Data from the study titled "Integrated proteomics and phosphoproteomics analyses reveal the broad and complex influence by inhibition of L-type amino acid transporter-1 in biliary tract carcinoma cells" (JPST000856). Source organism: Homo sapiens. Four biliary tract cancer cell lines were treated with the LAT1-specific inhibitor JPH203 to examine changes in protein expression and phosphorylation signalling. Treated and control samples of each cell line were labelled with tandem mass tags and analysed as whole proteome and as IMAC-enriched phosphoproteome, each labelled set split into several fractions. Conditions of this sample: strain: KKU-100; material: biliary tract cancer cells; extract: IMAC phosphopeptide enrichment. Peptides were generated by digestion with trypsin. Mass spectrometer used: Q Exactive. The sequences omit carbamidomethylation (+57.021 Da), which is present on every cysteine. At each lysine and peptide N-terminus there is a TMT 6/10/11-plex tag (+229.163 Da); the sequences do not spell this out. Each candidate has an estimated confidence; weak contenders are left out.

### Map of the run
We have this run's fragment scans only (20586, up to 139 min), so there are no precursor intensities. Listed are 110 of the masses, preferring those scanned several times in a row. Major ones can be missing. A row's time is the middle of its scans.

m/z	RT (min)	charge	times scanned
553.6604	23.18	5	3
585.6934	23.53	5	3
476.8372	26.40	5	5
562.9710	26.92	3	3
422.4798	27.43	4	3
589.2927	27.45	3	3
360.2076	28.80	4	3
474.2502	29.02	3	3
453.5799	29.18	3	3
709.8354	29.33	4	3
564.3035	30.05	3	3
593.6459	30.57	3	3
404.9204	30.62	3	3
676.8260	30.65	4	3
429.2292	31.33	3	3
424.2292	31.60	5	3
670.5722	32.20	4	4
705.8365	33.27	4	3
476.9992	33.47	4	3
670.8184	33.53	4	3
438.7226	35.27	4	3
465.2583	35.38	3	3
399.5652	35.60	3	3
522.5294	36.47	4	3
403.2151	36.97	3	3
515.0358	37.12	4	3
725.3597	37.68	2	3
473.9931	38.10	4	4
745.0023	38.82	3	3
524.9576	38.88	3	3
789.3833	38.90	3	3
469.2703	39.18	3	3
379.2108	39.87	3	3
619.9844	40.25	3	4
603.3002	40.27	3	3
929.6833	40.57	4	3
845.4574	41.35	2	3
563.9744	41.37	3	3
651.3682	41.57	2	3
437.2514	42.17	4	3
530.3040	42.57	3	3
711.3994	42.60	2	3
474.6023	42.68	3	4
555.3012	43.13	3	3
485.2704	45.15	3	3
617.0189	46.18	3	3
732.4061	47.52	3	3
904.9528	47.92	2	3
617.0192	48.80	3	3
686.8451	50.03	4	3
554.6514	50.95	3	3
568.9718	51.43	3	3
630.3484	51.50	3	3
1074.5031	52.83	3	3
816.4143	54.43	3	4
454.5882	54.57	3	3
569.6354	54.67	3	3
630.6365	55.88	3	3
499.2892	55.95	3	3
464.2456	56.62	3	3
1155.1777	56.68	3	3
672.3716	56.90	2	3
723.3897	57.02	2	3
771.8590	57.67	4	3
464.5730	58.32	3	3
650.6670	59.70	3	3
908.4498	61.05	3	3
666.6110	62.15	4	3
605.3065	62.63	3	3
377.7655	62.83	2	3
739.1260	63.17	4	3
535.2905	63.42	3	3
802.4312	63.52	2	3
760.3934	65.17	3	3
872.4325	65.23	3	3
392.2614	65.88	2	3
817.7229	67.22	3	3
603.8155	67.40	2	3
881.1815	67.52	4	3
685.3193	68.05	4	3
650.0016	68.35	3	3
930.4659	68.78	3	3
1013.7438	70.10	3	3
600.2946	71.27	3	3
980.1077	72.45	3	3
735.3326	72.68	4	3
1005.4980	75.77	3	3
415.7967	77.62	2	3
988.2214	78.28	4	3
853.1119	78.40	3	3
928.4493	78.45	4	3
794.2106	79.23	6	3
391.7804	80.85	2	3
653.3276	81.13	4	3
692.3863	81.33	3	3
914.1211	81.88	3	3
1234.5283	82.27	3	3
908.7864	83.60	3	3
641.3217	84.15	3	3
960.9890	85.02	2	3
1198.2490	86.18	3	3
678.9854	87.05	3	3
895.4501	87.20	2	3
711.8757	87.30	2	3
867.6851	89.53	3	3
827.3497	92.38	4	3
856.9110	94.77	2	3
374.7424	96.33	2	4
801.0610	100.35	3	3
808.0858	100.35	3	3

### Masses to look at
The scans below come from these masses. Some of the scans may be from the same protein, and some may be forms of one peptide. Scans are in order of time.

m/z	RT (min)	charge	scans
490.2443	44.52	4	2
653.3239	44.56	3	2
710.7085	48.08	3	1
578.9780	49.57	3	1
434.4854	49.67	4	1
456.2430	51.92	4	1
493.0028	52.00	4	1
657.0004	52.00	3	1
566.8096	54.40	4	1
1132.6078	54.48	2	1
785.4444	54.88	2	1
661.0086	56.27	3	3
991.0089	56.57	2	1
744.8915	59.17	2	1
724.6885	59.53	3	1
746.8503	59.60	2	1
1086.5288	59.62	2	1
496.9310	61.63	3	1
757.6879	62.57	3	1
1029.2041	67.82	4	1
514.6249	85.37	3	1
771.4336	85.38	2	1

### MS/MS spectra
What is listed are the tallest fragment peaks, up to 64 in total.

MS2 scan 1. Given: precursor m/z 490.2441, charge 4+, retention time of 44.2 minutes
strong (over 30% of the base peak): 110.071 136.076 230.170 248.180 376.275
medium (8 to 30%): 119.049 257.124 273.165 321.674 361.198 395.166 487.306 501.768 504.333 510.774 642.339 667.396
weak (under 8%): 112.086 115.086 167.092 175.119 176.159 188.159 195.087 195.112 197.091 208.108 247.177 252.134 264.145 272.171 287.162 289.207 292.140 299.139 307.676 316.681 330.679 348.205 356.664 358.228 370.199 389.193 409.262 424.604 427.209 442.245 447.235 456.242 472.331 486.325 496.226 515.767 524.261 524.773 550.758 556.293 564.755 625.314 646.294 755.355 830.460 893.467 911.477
Assigned peaks: no ion series assigned
Putative peptide: unknown

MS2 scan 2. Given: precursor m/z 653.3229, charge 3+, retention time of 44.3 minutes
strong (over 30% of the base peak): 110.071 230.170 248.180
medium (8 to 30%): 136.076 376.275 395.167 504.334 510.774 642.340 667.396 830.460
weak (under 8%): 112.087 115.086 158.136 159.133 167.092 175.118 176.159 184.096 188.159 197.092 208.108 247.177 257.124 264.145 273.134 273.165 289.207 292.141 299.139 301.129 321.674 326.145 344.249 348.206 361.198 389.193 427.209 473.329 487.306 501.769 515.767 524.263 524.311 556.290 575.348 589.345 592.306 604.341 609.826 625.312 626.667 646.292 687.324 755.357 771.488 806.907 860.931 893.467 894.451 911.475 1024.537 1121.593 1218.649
Assigned peaks: no ion series assigned
Putative peptide: unidentified

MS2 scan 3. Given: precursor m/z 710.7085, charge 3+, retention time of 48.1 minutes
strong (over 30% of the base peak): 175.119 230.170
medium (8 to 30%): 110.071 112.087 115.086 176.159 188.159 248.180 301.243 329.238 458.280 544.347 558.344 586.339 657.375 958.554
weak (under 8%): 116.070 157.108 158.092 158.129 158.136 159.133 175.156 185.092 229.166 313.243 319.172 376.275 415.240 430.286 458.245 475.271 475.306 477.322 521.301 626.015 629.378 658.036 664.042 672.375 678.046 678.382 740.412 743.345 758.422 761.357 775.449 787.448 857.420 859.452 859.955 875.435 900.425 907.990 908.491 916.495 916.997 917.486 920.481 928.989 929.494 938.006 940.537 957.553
Assigned peaks:
immonium R-17 112.087
y1-18 157.108
y1-17 158.092
y1 175.119
intact tag 230.170
a1 301.243
b1 329.238
a2 430.286
y4-17 458.245
b2 458.280
y4 475.271
b6(2+) 558.344
b3 586.339
a4 629.378
b4 657.375
parent-98(3+) 678.046
parent-98(3+) M+1 678.382
b5-18 740.412
b5 758.422
Putative peptide: VEQATKPS[+79.9663]FESGRR
Match probability: 95%
Other possibilities: none close
From: RNA-binding motif protein, X chromosome (RBMX, P38159)

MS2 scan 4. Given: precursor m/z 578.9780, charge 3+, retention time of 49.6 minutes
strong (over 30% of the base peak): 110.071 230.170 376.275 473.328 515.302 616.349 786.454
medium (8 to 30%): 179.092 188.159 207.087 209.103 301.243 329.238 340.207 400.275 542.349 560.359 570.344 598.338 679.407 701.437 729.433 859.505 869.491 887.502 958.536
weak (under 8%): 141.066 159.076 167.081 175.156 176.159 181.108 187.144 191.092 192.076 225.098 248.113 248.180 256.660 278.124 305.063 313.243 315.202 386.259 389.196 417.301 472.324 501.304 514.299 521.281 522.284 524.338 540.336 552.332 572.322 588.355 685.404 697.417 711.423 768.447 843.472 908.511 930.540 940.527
Assigned peaks:
immonium H 110.071
internal GT-18 141.066
internal GT 159.076
internal AH-28 181.108
internal AH 209.103
intact tag 230.170
a1 301.243
internal HS[+79.9663] 305.063
b1 329.238
y4-98(2+) 340.207
y1 376.275
y4(2+) 389.196
b2 400.275
y2 473.328
b3 515.302
y3-98 542.349
a4 588.355
b4-18 598.338
b4 616.349
y4-98 679.407
a5 701.437
b5-18 711.423
b5 729.433
b6-18 768.447
b6 786.454
a7 859.505
b7-18 869.491
b7 887.502
y7-98 908.511
a8 930.540
b8-18 940.527
b8 958.536
Putative peptide: VADTLGTAHS[+79.9663]PK
Match probability: 99%
Other possibilities: none close
From: Probable E3 ubiquitin-protein ligase IRF2BPL (IRF2BPL, Q9H1B7)

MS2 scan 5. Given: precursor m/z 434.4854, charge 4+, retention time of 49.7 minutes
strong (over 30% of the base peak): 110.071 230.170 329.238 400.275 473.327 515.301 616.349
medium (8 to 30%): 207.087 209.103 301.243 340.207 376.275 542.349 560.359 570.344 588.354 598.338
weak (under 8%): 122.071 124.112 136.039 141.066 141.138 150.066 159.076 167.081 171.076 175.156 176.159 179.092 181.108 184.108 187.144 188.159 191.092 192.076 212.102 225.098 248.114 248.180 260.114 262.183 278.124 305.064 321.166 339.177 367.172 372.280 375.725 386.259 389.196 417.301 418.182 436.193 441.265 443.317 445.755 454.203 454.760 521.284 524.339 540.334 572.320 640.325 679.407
The same neutral mass as scan 4, in a different charge state and at about the same time. The peaks in common include scan 4's b1, b2, b3, b4, y1, y2 and y4(2+).
Assigned peaks:
immonium H 110.071
internal GT-18 141.066
internal GT 159.076
internal AH-28 181.108
internal AH 209.103
intact tag 230.170
a1 301.243
internal HS[+79.9663] 305.064
b1 329.238
y4-98(2+) 340.207
internal GTAH 367.172
a2 372.280
y5-98(2+) 375.725
y1 376.275
y4(2+) 389.196
b2 400.275
y7-98(2+) 454.760
y2 473.327
b3 515.301
y3-98 542.349
a4 588.354
b4-18 598.338
b4 616.349
y3 640.325
y4-98 679.407
Putative peptide: VADTLGTAHS[+79.9663]PK
Match probability: 99%
Other possibilities: none close
From: Probable E3 ubiquitin-protein ligase IRF2BPL (IRF2BPL, Q9H1B7)

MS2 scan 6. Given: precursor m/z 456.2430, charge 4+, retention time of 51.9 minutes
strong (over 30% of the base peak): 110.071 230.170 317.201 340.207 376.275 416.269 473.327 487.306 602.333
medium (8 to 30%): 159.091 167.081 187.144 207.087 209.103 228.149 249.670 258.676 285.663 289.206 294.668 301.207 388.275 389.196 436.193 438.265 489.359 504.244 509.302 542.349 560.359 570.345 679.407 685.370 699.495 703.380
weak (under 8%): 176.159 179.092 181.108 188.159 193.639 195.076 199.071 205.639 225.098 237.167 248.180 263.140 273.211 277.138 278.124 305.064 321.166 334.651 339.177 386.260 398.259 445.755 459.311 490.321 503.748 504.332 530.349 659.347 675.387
Against scan 5, this peptide measures about 87.03 Da heavier. Shared peaks include that scan's y1, y2 and y4(2+). Moved by the same mass: scan 5's b1 to 416.269 (b2 here), b2 to 487.306 (b3 here), b3 to 602.333 (b4 here), b4 to 703.380 (b5 here).
Assigned peaks:
immonium H 110.071
internal AH-28 181.108
internal AH 209.103
intact tag 230.170
y2(2+) 237.167
a1 289.206
internal HS[+79.9663] 305.064
b1 317.201
y4-98(2+) 340.207
y1 376.275
a2 388.275
y4(2+) 389.196
b2-18 398.259
b2 416.269
a3 459.311
y2 473.327
b3 487.306
y7(2+) 503.748
y3-98 542.349
b4 602.333
a5 675.387
y4-98 679.407
b5-18 685.370
b5 703.380
Putative peptide: SVADTLGTAHS[+79.9663]PK
Match probability: 99%
Other possibilities: none close
From: Probable E3 ubiquitin-protein ligase IRF2BPL (IRF2BPL, Q9H1B7)

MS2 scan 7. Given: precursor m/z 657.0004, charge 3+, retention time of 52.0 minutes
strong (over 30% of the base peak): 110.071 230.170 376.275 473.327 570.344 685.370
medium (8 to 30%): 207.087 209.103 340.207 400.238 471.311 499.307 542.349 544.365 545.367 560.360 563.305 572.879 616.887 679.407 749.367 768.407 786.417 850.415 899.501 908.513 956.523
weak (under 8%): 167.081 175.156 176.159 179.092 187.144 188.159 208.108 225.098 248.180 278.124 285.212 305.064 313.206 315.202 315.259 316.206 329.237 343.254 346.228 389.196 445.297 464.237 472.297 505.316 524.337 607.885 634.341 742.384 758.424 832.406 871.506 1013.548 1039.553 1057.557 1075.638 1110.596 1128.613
Compared with scan 6, this peptide measures about 147.04 Da heavier. Recurring here: scan 6's y1, y2 and y4(2+). Moved by the same mass: that scan's b1 to 464.237 (b2 here), b2 to 563.305 (b3 here), b3 to 634.341 (b4 here), b4 to 749.367 (b5 here), b5 to 850.415 (b6 here).
Assigned peaks:
immonium H 110.071
internal AH 209.103
intact tag 230.170
internal HS[+79.9663] 305.064
y4-98(2+) 340.207
y1 376.275
y4(2+) 389.196
b2-64 400.238
b2 464.237
y2 473.327
b3-64 499.307
y3-98 542.349
b3 563.305
b4-64 570.344
b4 634.341
y4-98 679.407
b5-64 685.370
b5 749.367
b6-64 786.417
b6-18 832.406
b6 850.415
b7-64 899.501
y7-98 908.513
b8-64 956.523
b10-64 1128.613
Putative peptide: M[+15.9949]SVADTLGTAHS[+79.9663]PK
Match probability: 99%
Other possibilities: none close
From: Probable E3 ubiquitin-protein ligase IRF2BPL (IRF2BPL, Q9H1B7)

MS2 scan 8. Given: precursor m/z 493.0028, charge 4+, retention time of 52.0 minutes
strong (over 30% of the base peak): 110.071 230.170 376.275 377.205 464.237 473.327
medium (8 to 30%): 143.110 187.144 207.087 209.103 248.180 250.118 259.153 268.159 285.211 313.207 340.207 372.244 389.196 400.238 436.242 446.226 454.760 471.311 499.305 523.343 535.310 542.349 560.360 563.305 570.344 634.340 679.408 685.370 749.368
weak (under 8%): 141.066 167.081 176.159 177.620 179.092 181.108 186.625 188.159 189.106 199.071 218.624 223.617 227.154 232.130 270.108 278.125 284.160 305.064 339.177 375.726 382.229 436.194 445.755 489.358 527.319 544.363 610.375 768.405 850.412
Same neutral mass as scan 7, at another charge and at about the same time. The peaks in common include that scan's b2, b3, b4, b5, b6, y1, y2 and y4(2+).
Assigned peaks:
immonium H 110.071
internal AH-28 181.108
internal AH 209.103
intact tag 230.170
internal HS[+79.9663] 305.064
y4-98(2+) 340.207
y5-98(2+) 375.726
y1 376.275
b1 377.205
y4(2+) 389.196
b2-64 400.238
a2 436.242
b2-18 446.226
y7-98(2+) 454.760
b2 464.237
y2 473.327
b3-64 499.305
a3 535.310
y3-98 542.349
b3 563.305
b4-64 570.344
b4 634.340
y4-98 679.408
b5-64 685.370
b5 749.368
b6 850.412
Putative peptide: M[+15.9949]SVADTLGTAHS[+79.9663]PK
Match probability: 99%
Other possibilities: none close
From: Probable E3 ubiquitin-protein ligase IRF2BPL (IRF2BPL, Q9H1B7)

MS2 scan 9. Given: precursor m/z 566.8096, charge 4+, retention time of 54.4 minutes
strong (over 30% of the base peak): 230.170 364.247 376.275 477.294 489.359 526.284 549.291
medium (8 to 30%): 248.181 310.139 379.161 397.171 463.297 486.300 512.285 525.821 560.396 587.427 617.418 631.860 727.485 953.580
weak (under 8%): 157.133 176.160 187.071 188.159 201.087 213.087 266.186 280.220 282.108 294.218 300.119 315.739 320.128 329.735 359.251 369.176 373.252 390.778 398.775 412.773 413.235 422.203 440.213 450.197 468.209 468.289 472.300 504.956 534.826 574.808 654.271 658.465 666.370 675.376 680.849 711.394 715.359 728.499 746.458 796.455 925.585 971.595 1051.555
Assigned peaks:
internal EG 187.071
internal AE 201.087
internal PD 213.087
intact tag 230.170
internal PDS-18 282.108
b1(2+) 294.218
internal PDS 300.119
internal PPD 310.139
b2(2+) 329.735
y1-17 359.251
b3-98(2+) 364.247
y1 376.275
internal PPDS 397.171
b4-98(2+) 412.773
b3(2+) 413.235
internal PPDSA 468.209
b5-98(2+) 477.294
y2 489.359
b6-98(2+) 525.821
b5(2+) 526.284
y3 560.396
b6(2+) 574.808
b1 587.427
y4 617.418
b8-98(2+) 631.860
b2 658.465
b9-98(2+) 675.376
b8(2+) 680.849
b9-18(2+) 715.359
b3-98 727.485
y5 746.458
b5-98 953.580
b5 1051.555
Putative peptide: KAS[+79.9663]PEPPDSAEGALK
Match probability: 99%
Other possibilities: none close
From: Probable E3 ubiquitin-protein ligase IRF2BPL (IRF2BPL, Q9H1B7)

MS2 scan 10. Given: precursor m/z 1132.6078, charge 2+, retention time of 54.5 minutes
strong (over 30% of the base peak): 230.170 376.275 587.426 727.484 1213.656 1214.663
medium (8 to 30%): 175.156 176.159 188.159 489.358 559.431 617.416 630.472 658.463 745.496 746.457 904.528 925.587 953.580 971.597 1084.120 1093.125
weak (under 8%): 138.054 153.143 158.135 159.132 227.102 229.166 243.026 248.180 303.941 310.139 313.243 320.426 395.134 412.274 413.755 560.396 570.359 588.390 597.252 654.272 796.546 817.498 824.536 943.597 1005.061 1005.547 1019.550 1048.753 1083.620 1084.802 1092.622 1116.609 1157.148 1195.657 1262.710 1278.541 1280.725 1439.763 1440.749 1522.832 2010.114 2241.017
Same neutral mass as scan 9, in a different charge state and at about the same time. The peaks in common include scan 9's b1, b2, y1, y2, y3, y4 and y5.
Assigned peaks:
internal PE 227.102
intact tag 230.170
internal PPD 310.139
y1 376.275
y2 489.358
a1 559.431
y3 560.396
b1 587.426
internal PPDSAE 597.252
y4 617.416
a2 630.472
b2 658.463
b3-98 727.484
y5 746.457
y6 817.498
b4-98 824.536
y7 904.528
b5-98 953.580
y8 1019.550
parent-98(2+) 1083.620
y9 1116.609
y10-18 1195.657
y10 1213.656
y10 M+1 1214.663
b8-98 1262.710
y12 1439.763
Putative peptide: KAS[+79.9663]PEPPDSAEGALK
Match probability: 99%
Other possibilities: none close
From: Probable E3 ubiquitin-protein ligase IRF2BPL (IRF2BPL, Q9H1B7)

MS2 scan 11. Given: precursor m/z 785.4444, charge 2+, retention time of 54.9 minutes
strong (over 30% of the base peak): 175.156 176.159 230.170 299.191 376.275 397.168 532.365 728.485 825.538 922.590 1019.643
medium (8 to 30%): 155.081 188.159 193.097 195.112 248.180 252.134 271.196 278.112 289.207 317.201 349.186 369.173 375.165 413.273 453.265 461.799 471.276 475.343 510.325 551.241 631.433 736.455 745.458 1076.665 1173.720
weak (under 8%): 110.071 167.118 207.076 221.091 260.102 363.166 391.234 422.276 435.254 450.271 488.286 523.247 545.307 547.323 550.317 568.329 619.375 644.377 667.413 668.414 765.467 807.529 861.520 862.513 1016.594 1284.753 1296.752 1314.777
Assigned peaks:
internal PG 155.081
internal PP-28 167.118
internal PP 195.112
intact tag 230.170
internal PGP 252.134
internal PGPP 349.186
a1 369.173
y1 376.275
internal PPPV 391.234
b1 397.168
y6(2+) 413.273
internal PPVGV 450.271
b3-98 453.265
y7(2+) 461.799
y2 475.343
internal PPPPV 488.286
y8(2+) 510.325
a3 523.247
y3 532.365
internal PPPPVG 545.307
internal PPPVGV 547.323
b4-98 550.317
b3 551.241
y4 631.433
y5 728.485
parent-98(2+) 736.455
y6 825.538
y7 922.590
y8 1019.643
y9 1076.665
y10 1173.720
Putative peptide: S[+79.9663]PGPPPPVGVK
Match probability: 99%
Other possibilities: none close
From: Probable E3 ubiquitin-protein ligase IRF2BPL (IRF2BPL, Q9H1B7)

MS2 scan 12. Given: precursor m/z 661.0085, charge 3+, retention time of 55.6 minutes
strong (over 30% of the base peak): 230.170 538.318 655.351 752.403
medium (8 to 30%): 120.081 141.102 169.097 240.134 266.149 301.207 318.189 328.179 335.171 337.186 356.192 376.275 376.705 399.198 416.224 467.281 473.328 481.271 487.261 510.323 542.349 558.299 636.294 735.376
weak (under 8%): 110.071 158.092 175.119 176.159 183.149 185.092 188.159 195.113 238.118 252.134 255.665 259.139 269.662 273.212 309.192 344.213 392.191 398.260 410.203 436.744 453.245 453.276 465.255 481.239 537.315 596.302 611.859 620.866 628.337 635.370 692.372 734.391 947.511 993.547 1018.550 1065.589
Assigned peaks:
internal AP-28 141.102
y1-17 158.092
internal AP 169.097
y1 175.119
internal PS 185.092
internal PP 195.113
intact tag 230.170
internal PAA 240.134
internal PPG 252.134
internal APP 266.149
a1 273.212
b1 301.207
y7(2+) 328.179
internal PPAA 337.186
y8(2+) 376.705
b2 398.260
y4-17 399.198
internal PPGTG 410.203
y4 416.224
b3-98 467.281
internal PPGTGA 481.239
y5 487.261
b4-98 538.318
y6 558.299
b5-98 635.370
b4 636.294
y7 655.351
y8-18 734.391
y8-17 735.376
y8 752.403
b9-98 947.511
y11 993.547
b10-98 1018.550
Putative peptide: APS[+79.9663]APPGTGALPPAAPSGR
Match probability: 99%
Other possibilities: none close
From: Probable E3 ubiquitin-protein ligase IRF2BPL (IRF2BPL, Q9H1B7)

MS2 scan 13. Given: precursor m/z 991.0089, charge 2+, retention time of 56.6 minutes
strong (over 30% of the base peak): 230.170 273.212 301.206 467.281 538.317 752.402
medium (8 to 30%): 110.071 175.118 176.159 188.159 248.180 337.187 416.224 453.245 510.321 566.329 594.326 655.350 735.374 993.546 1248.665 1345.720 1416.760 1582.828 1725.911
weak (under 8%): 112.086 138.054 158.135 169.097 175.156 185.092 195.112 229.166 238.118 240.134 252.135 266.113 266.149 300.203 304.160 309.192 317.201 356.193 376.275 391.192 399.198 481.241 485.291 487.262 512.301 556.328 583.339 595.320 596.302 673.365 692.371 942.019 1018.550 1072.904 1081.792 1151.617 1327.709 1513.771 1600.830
Same neutral mass as scan 12, in a different charge state. Shared peaks include scan 12's b1, y1, y4, y5, y7, y8 and y11.
Assigned peaks:
immonium R-17 112.086
internal AP 169.097
y1 175.118
internal PS 185.092
internal PP 195.112
intact tag 230.170
internal PAA 240.134
internal PPG 252.135
internal APP 266.149
a1 273.212
b1 301.206
internal PPAA 337.187
y4-17 399.198
y4 416.224
b3-98 467.281
internal PPGTGA 481.241
y5 487.262
b4-98 538.317
y7 655.350
y15(2+) 673.365
y8-17 735.374
y8 752.402
parent-98(2+) 942.019
y11 993.546
b10-98 1018.550
y13 1151.617
y14 1248.665
y15-18 1327.709
y15 1345.720
y16 1416.760
y18-98 1582.828
Putative peptide: APS[+79.9663]APPGTGALPPAAPSGR
Match probability: 99%
Other possibilities: none close
From: Probable E3 ubiquitin-protein ligase IRF2BPL (IRF2BPL, Q9H1B7)

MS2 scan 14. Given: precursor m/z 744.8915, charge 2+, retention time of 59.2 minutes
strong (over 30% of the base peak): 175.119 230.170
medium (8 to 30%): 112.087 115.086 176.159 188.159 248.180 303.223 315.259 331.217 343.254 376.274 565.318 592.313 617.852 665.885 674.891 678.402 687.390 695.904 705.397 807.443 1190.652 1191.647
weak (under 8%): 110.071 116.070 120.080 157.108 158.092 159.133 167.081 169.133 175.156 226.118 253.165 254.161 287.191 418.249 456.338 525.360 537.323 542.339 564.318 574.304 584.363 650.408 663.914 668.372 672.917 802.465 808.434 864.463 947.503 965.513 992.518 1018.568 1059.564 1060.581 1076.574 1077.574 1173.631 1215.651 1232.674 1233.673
Assigned peaks:
immonium R-17 112.087
immonium F 120.080
y1-18 157.108
y1-17 158.092
y1 175.119
intact tag 230.170
a1 303.223
b1 331.217
b2 418.249
a3 537.323
b3 565.318
y5-98 584.363
a4 650.408
b4 678.402
parent-98(2+) 695.904
b5 807.443
b6 864.463
b7-98 947.503
b8-98 1060.581
Putative peptide: TSFLEGT[+79.9663]LRR
Match probability: 99%
Other possibilities: none close
From: Unconventional myosin-X (MYO10, Q9HD67)

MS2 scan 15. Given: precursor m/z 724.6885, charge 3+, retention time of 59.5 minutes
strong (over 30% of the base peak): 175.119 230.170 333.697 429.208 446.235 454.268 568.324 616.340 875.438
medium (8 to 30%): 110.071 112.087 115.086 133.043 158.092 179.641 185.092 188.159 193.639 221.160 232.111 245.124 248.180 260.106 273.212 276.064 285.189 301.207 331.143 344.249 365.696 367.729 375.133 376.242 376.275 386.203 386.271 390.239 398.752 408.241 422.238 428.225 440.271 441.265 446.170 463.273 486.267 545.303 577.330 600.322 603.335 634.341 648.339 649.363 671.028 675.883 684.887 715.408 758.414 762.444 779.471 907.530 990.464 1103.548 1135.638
Assigned peaks:
immonium R-17 112.087
immonium C(cam) 133.043
y1-17 158.092
y1 175.119
internal PS 185.092
b1(2+) 193.639
intact tag 230.170
internal CV-28 232.111
y2-17 245.124
internal CV 260.106
internal DC 276.064
internal CVA 331.143
b4-98(2+) 365.696
internal DCV 375.133
b1 386.271
b5-98(2+) 422.238
y4-18 428.225
y4-17 429.208
internal DCVA 446.170
y4 446.235
b6-98(2+) 486.267
y5 545.303
b8-98(2+) 600.322
y6 616.340
y7 715.408
y8 875.438
y9 990.464
y10 1103.548
Putative peptide: RM[+15.9949]QS[+79.9663]LQLDCVAVPSSR
Match probability: 99%
Other possibilities: none close
From: Receptor-interacting serine/threonine-protein kinase 1 (RIPK1, Q13546)

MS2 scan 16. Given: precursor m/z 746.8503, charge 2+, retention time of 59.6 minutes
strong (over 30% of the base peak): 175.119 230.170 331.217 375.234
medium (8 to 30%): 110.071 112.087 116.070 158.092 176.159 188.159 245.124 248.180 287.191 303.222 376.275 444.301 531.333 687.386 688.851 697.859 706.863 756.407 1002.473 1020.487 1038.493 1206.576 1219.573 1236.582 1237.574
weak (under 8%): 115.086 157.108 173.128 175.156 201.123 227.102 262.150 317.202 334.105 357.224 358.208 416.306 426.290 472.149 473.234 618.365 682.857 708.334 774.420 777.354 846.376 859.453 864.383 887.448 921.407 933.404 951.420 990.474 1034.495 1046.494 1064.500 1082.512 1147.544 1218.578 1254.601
Assigned peaks:
immonium R-17 112.087
y1-18 157.108
y1-17 158.092
internal LS-28 173.128
y1 175.119
internal LS 201.123
intact tag 230.170
y2-17 245.124
y2 262.150
a1 303.222
b1 331.217
internal SMD 334.105
y3-18 357.224
y3-17 358.208
y3 375.234
a2 416.306
b2-18 426.290
b2 444.301
y4-17 473.234
b3 531.333
b4 618.365
b5-98 687.386
parent-98(2+) 697.859
y6 708.334
b6-98 774.420
y7-98 777.354
y8-98 864.383
y9-98 951.420
b8-98 1020.487
y10-98 1064.500
Putative peptide: TLSSS[+79.9663]SMDLSR
Match probability: 95%
Other possibilities: none close
From: Kinesin light chain 2 (KLC2, Q9H0B6)

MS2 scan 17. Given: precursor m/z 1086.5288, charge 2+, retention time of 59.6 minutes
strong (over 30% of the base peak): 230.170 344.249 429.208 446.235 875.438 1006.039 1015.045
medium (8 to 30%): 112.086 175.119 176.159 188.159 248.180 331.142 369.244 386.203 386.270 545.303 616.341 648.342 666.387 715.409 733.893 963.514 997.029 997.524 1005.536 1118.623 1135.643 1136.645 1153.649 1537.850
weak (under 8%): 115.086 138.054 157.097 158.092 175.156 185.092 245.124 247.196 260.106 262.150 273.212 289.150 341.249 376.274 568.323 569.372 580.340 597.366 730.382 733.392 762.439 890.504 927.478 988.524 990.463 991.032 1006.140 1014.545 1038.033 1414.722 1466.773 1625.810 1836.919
Same neutral mass as scan 15, at another charge and at about the same time. Recurring here: that scan's b1, y1, y4, y5, y6, y7, y8 and y9.
Assigned peaks:
immonium R-17 112.086
y1-17 158.092
y1 175.119
intact tag 230.170
y2-17 245.124
y2 262.150
internal CVA 331.142
b1 386.270
y4-17 429.208
y4 446.235
y5 545.303
b3-64 597.366
y6 616.341
y7 715.409
b4-98 730.382
y8 875.438
y9 990.463
Putative peptide: RM[+15.9949]QS[+79.9663]LQLDCVAVPSSR
Match probability: 99%
Other possibilities: none close
From: Receptor-interacting serine/threonine-protein kinase 1 (RIPK1, Q13546)

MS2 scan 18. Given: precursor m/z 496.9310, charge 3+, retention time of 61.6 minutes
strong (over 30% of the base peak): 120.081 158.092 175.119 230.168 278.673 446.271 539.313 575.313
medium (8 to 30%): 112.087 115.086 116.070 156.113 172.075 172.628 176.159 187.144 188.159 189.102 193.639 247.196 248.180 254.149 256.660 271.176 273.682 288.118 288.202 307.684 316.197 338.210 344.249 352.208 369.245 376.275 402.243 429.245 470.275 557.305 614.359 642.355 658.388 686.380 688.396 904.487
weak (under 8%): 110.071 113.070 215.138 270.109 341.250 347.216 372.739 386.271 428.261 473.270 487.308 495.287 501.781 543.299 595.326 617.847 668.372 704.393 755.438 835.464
Assigned peaks:
immonium R-17 112.087
immonium F 120.081
y1-17 158.092
y1 175.119
internal TL-28 187.144
b1(2+) 193.639
internal TL 215.138
intact tag 230.168
internal EGT-18 270.109
y2-17 271.176
b3-98(2+) 278.673
internal EGT 288.118
y2 288.202
b4-98(2+) 352.208
b1 386.271
y4-18 428.261
y4-17 429.245
y4 446.271
b6-98(2+) 473.270
b7-98(2+) 501.781
y5-18 557.305
y5 575.313
y6 688.396
y7 835.464
y8-98 904.487
Putative peptide: RTS[+79.9663]FLEGTLR
Match probability: 90%
Other possibilities: RT[+79.9663]SFLEGTLR, 5%
From: Unconventional myosin-X (MYO10, Q9HD67)

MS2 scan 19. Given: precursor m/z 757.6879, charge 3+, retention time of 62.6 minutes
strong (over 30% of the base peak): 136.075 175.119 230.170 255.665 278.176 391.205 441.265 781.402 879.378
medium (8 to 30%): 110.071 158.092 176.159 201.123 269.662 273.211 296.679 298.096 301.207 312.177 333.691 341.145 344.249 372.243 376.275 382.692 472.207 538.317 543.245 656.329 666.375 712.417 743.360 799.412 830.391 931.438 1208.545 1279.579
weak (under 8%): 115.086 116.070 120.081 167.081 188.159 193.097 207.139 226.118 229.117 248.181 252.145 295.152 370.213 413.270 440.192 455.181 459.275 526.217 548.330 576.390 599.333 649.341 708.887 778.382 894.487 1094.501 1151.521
Assigned peaks:
immonium H 110.071
immonium Y 136.075
y1-17 158.092
y1 175.119
internal SL 201.123
internal PQ 226.118
internal DL 229.117
intact tag 230.170
a1 273.211
y2-17 295.152
internal CH 298.096
b1 301.207
y2 312.177
internal PQD 341.145
a2 344.249
b2 372.243
b3-98 441.265
y3-17 455.181
y3 472.207
y4-17 526.217
b4-98 538.317
y4 543.245
y5 656.329
b5-98 666.375
y6 743.360
b6-98 781.402
y7 830.391
b6 879.378
b7-98 894.487
y8 931.438
y9 1094.501
y10 1151.521
y11 1208.545
y12 1279.579
Putative peptide: AAS[+79.9663]PQDLAGGYTSSLACHR
Match probability: 99%
Other possibilities: none close
From: CDK-activating kinase assembly factor MAT1 (MNAT1, P51948)

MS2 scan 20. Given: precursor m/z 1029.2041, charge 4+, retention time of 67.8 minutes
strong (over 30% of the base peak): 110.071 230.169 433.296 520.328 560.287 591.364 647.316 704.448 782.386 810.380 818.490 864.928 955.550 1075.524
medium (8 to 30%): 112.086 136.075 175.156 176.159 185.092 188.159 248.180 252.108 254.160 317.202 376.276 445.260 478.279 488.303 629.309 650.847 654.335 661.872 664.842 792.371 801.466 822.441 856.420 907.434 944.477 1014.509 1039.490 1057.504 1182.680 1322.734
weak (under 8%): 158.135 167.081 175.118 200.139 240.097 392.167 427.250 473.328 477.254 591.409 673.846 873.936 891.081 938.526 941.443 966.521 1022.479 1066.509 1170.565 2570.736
Assigned peaks:
immonium H 110.071
immonium R-17 112.086
immonium Y 136.075
internal SP-18 167.081
internal SP 185.092
intact tag 230.169
internal HN 252.108
internal PR 254.160
b1 317.202
y1 376.276
b2-18 427.250
y2 433.296
b2 445.260
y7(2+) 478.279
y3 520.328
b3 560.287
y4 591.364
b4-18 629.309
b4 647.316
b10-98(2+) 664.842
y5 704.448
a5 782.386
b5-18 792.371
y6-17 801.466
b5 810.380
y6 818.490
b14-98(2+) 873.936
b6 907.434
y7-17 938.526
y7 955.550
b17-98(2+) 1039.490
b8-98 1075.524
y9 1182.680
Putative peptide: SQDSYPVS[+79.9663]PRPFSSPSM[+15.9949]S[+79.9663]PS[+79.9663]HGMNIHNLASGK
Match probability: 50%
Other possibilities: SQDSYPVS[+79.9663]PRPFSSPS[+79.9663]M[+15.9949]S[+79.9663]PSHGMNIHNLASGK, 15%; SQDSYPVS[+79.9663]PRPFSS[+79.9663]PSM[+15.9949]S[+79.9663]PSHGMNIHNLASGK, 10%; SQDSYPVS[+79.9663]PRPFSSPS[+79.9663]M[+15.9949]SPS[+79.9663]HGMNIHNLASGK, 5%; something else, 20%
From: Ran-binding protein 9 (RANBP9, Q96S59), if the peptide is right

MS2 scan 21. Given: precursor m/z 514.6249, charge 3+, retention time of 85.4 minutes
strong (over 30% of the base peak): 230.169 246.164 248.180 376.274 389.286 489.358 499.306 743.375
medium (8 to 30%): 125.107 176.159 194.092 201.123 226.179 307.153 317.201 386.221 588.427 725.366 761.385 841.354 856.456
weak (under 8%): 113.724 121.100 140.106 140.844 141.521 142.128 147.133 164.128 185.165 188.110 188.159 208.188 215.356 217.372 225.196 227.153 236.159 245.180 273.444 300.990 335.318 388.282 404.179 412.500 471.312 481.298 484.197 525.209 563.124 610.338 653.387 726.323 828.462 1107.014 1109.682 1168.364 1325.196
Assigned peaks:
intact tag 230.169
y2(2+) 245.180
b1 317.201
y1 376.274
b2-98 386.221
b2 484.197
y2 489.358
b3-98 499.306
y3 588.427
b4 726.323
b5-98 743.375
b5 841.354
b6-98 856.456
Putative peptide: SS[+79.9663]LEDLVLK
Match probability: 98%
Other possibilities: none close
From: Superkiller complex protein 2 (SKIC2, Q15477)

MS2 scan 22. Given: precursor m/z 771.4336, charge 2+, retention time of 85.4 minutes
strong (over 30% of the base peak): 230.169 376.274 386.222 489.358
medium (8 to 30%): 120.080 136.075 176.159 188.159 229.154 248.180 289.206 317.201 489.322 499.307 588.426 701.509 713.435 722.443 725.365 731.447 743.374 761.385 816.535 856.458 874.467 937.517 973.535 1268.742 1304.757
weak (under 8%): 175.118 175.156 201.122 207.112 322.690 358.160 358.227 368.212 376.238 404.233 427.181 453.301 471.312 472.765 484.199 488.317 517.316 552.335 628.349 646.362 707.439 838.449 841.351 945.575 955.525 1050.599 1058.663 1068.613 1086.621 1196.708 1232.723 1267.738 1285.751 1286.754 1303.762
The same neutral mass as scan 21, at another charge and at about the same time. Shared peaks include scan 21's b1, b2, b5, y1, y2 and y3.
Assigned peaks:
intact tag 230.169
a1 289.206
b1 317.201
internal LED 358.160
y1 376.274
b2-98 386.222
b2 484.199
y2 489.358
b3-98 499.307
y3 588.426
b4-98 628.349
y4 701.509
parent-98(2+) 722.443
b5-98 743.374
y5 816.535
b5 841.351
b6-98 856.458
y6 945.575
b7-98 955.525
y7 1058.663
b8-98 1068.613
Putative peptide: SS[+79.9663]LEDLVLK
Match probability: 98%
Other possibilities: none close
From: Superkiller complex protein 2 (SKIC2, Q15477)

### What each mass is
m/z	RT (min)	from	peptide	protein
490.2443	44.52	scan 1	no label	-
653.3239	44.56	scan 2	no label	-
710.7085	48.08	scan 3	VEQATKPS[+79.9663]FESGRR	RBMX
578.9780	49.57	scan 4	VADTLGTAHS[+79.9663]PK	IRF2BPL
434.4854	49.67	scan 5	VADTLGTAHS[+79.9663]PK	IRF2BPL
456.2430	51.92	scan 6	SVADTLGTAHS[+79.9663]PK	IRF2BPL
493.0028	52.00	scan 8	M[+15.9949]SVADTLGTAHS[+79.9663]PK	IRF2BPL
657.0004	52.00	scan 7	M[+15.9949]SVADTLGTAHS[+79.9663]PK	IRF2BPL
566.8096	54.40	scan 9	KAS[+79.9663]PEPPDSAEGALK	IRF2BPL
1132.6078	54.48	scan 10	KAS[+79.9663]PEPPDSAEGALK	IRF2BPL
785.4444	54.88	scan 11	S[+79.9663]PGPPPPVGVK	IRF2BPL
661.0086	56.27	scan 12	APS[+79.9663]APPGTGALPPAAPSGR	IRF2BPL
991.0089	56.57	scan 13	APS[+79.9663]APPGTGALPPAAPSGR	IRF2BPL
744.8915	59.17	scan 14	TSFLEGT[+79.9663]LRR	MYO10
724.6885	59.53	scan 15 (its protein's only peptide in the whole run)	RM[+15.9949]QS[+79.9663]LQLDCVAVPSSR	RIPK1 (rests on one peptide)
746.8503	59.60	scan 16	TLSSS[+79.9663]SMDLSR	KLC2
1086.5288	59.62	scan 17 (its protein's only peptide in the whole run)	RM[+15.9949]QS[+79.9663]LQLDCVAVPSSR	RIPK1 (rests on one peptide)
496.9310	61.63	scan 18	RTS[+79.9663]FLEGTLR (site uncertain)	MYO10
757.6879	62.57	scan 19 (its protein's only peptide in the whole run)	AAS[+79.9663]PQDLAGGYTSSLACHR	MNAT1 (rests on one peptide)
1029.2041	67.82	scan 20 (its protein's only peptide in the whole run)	SQDSYPVS[+79.9663]PRPFSSPSM[+15.9949]S[+79.9663]PS[+79.9663]HGMNIHNLASGK (only a guess)	RANBP9, if the peptide is right (rests on one peptide)
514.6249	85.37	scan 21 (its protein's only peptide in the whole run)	SS[+79.9663]LEDLVLK	SKIC2 (rests on one peptide)
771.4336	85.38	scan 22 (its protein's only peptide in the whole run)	SS[+79.9663]LEDLVLK	SKIC2 (rests on one peptide)

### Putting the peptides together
- Scans 4, 5, 6, 7, 8, 9, 10, 11, 12 and 13: 6 peptides of Probable E3 ubiquitin-protein ligase IRF2BPL (IRF2BPL, Q9H1B7). These scans cover residues 69-79, 517-535, 545-559 and 628-641 of its 796 residues.
- Scans 14 and 18: 2 peptides of Unconventional myosin-X (MYO10, Q9HD67). These scans cover residues 1881-1891 of its 2058 residues.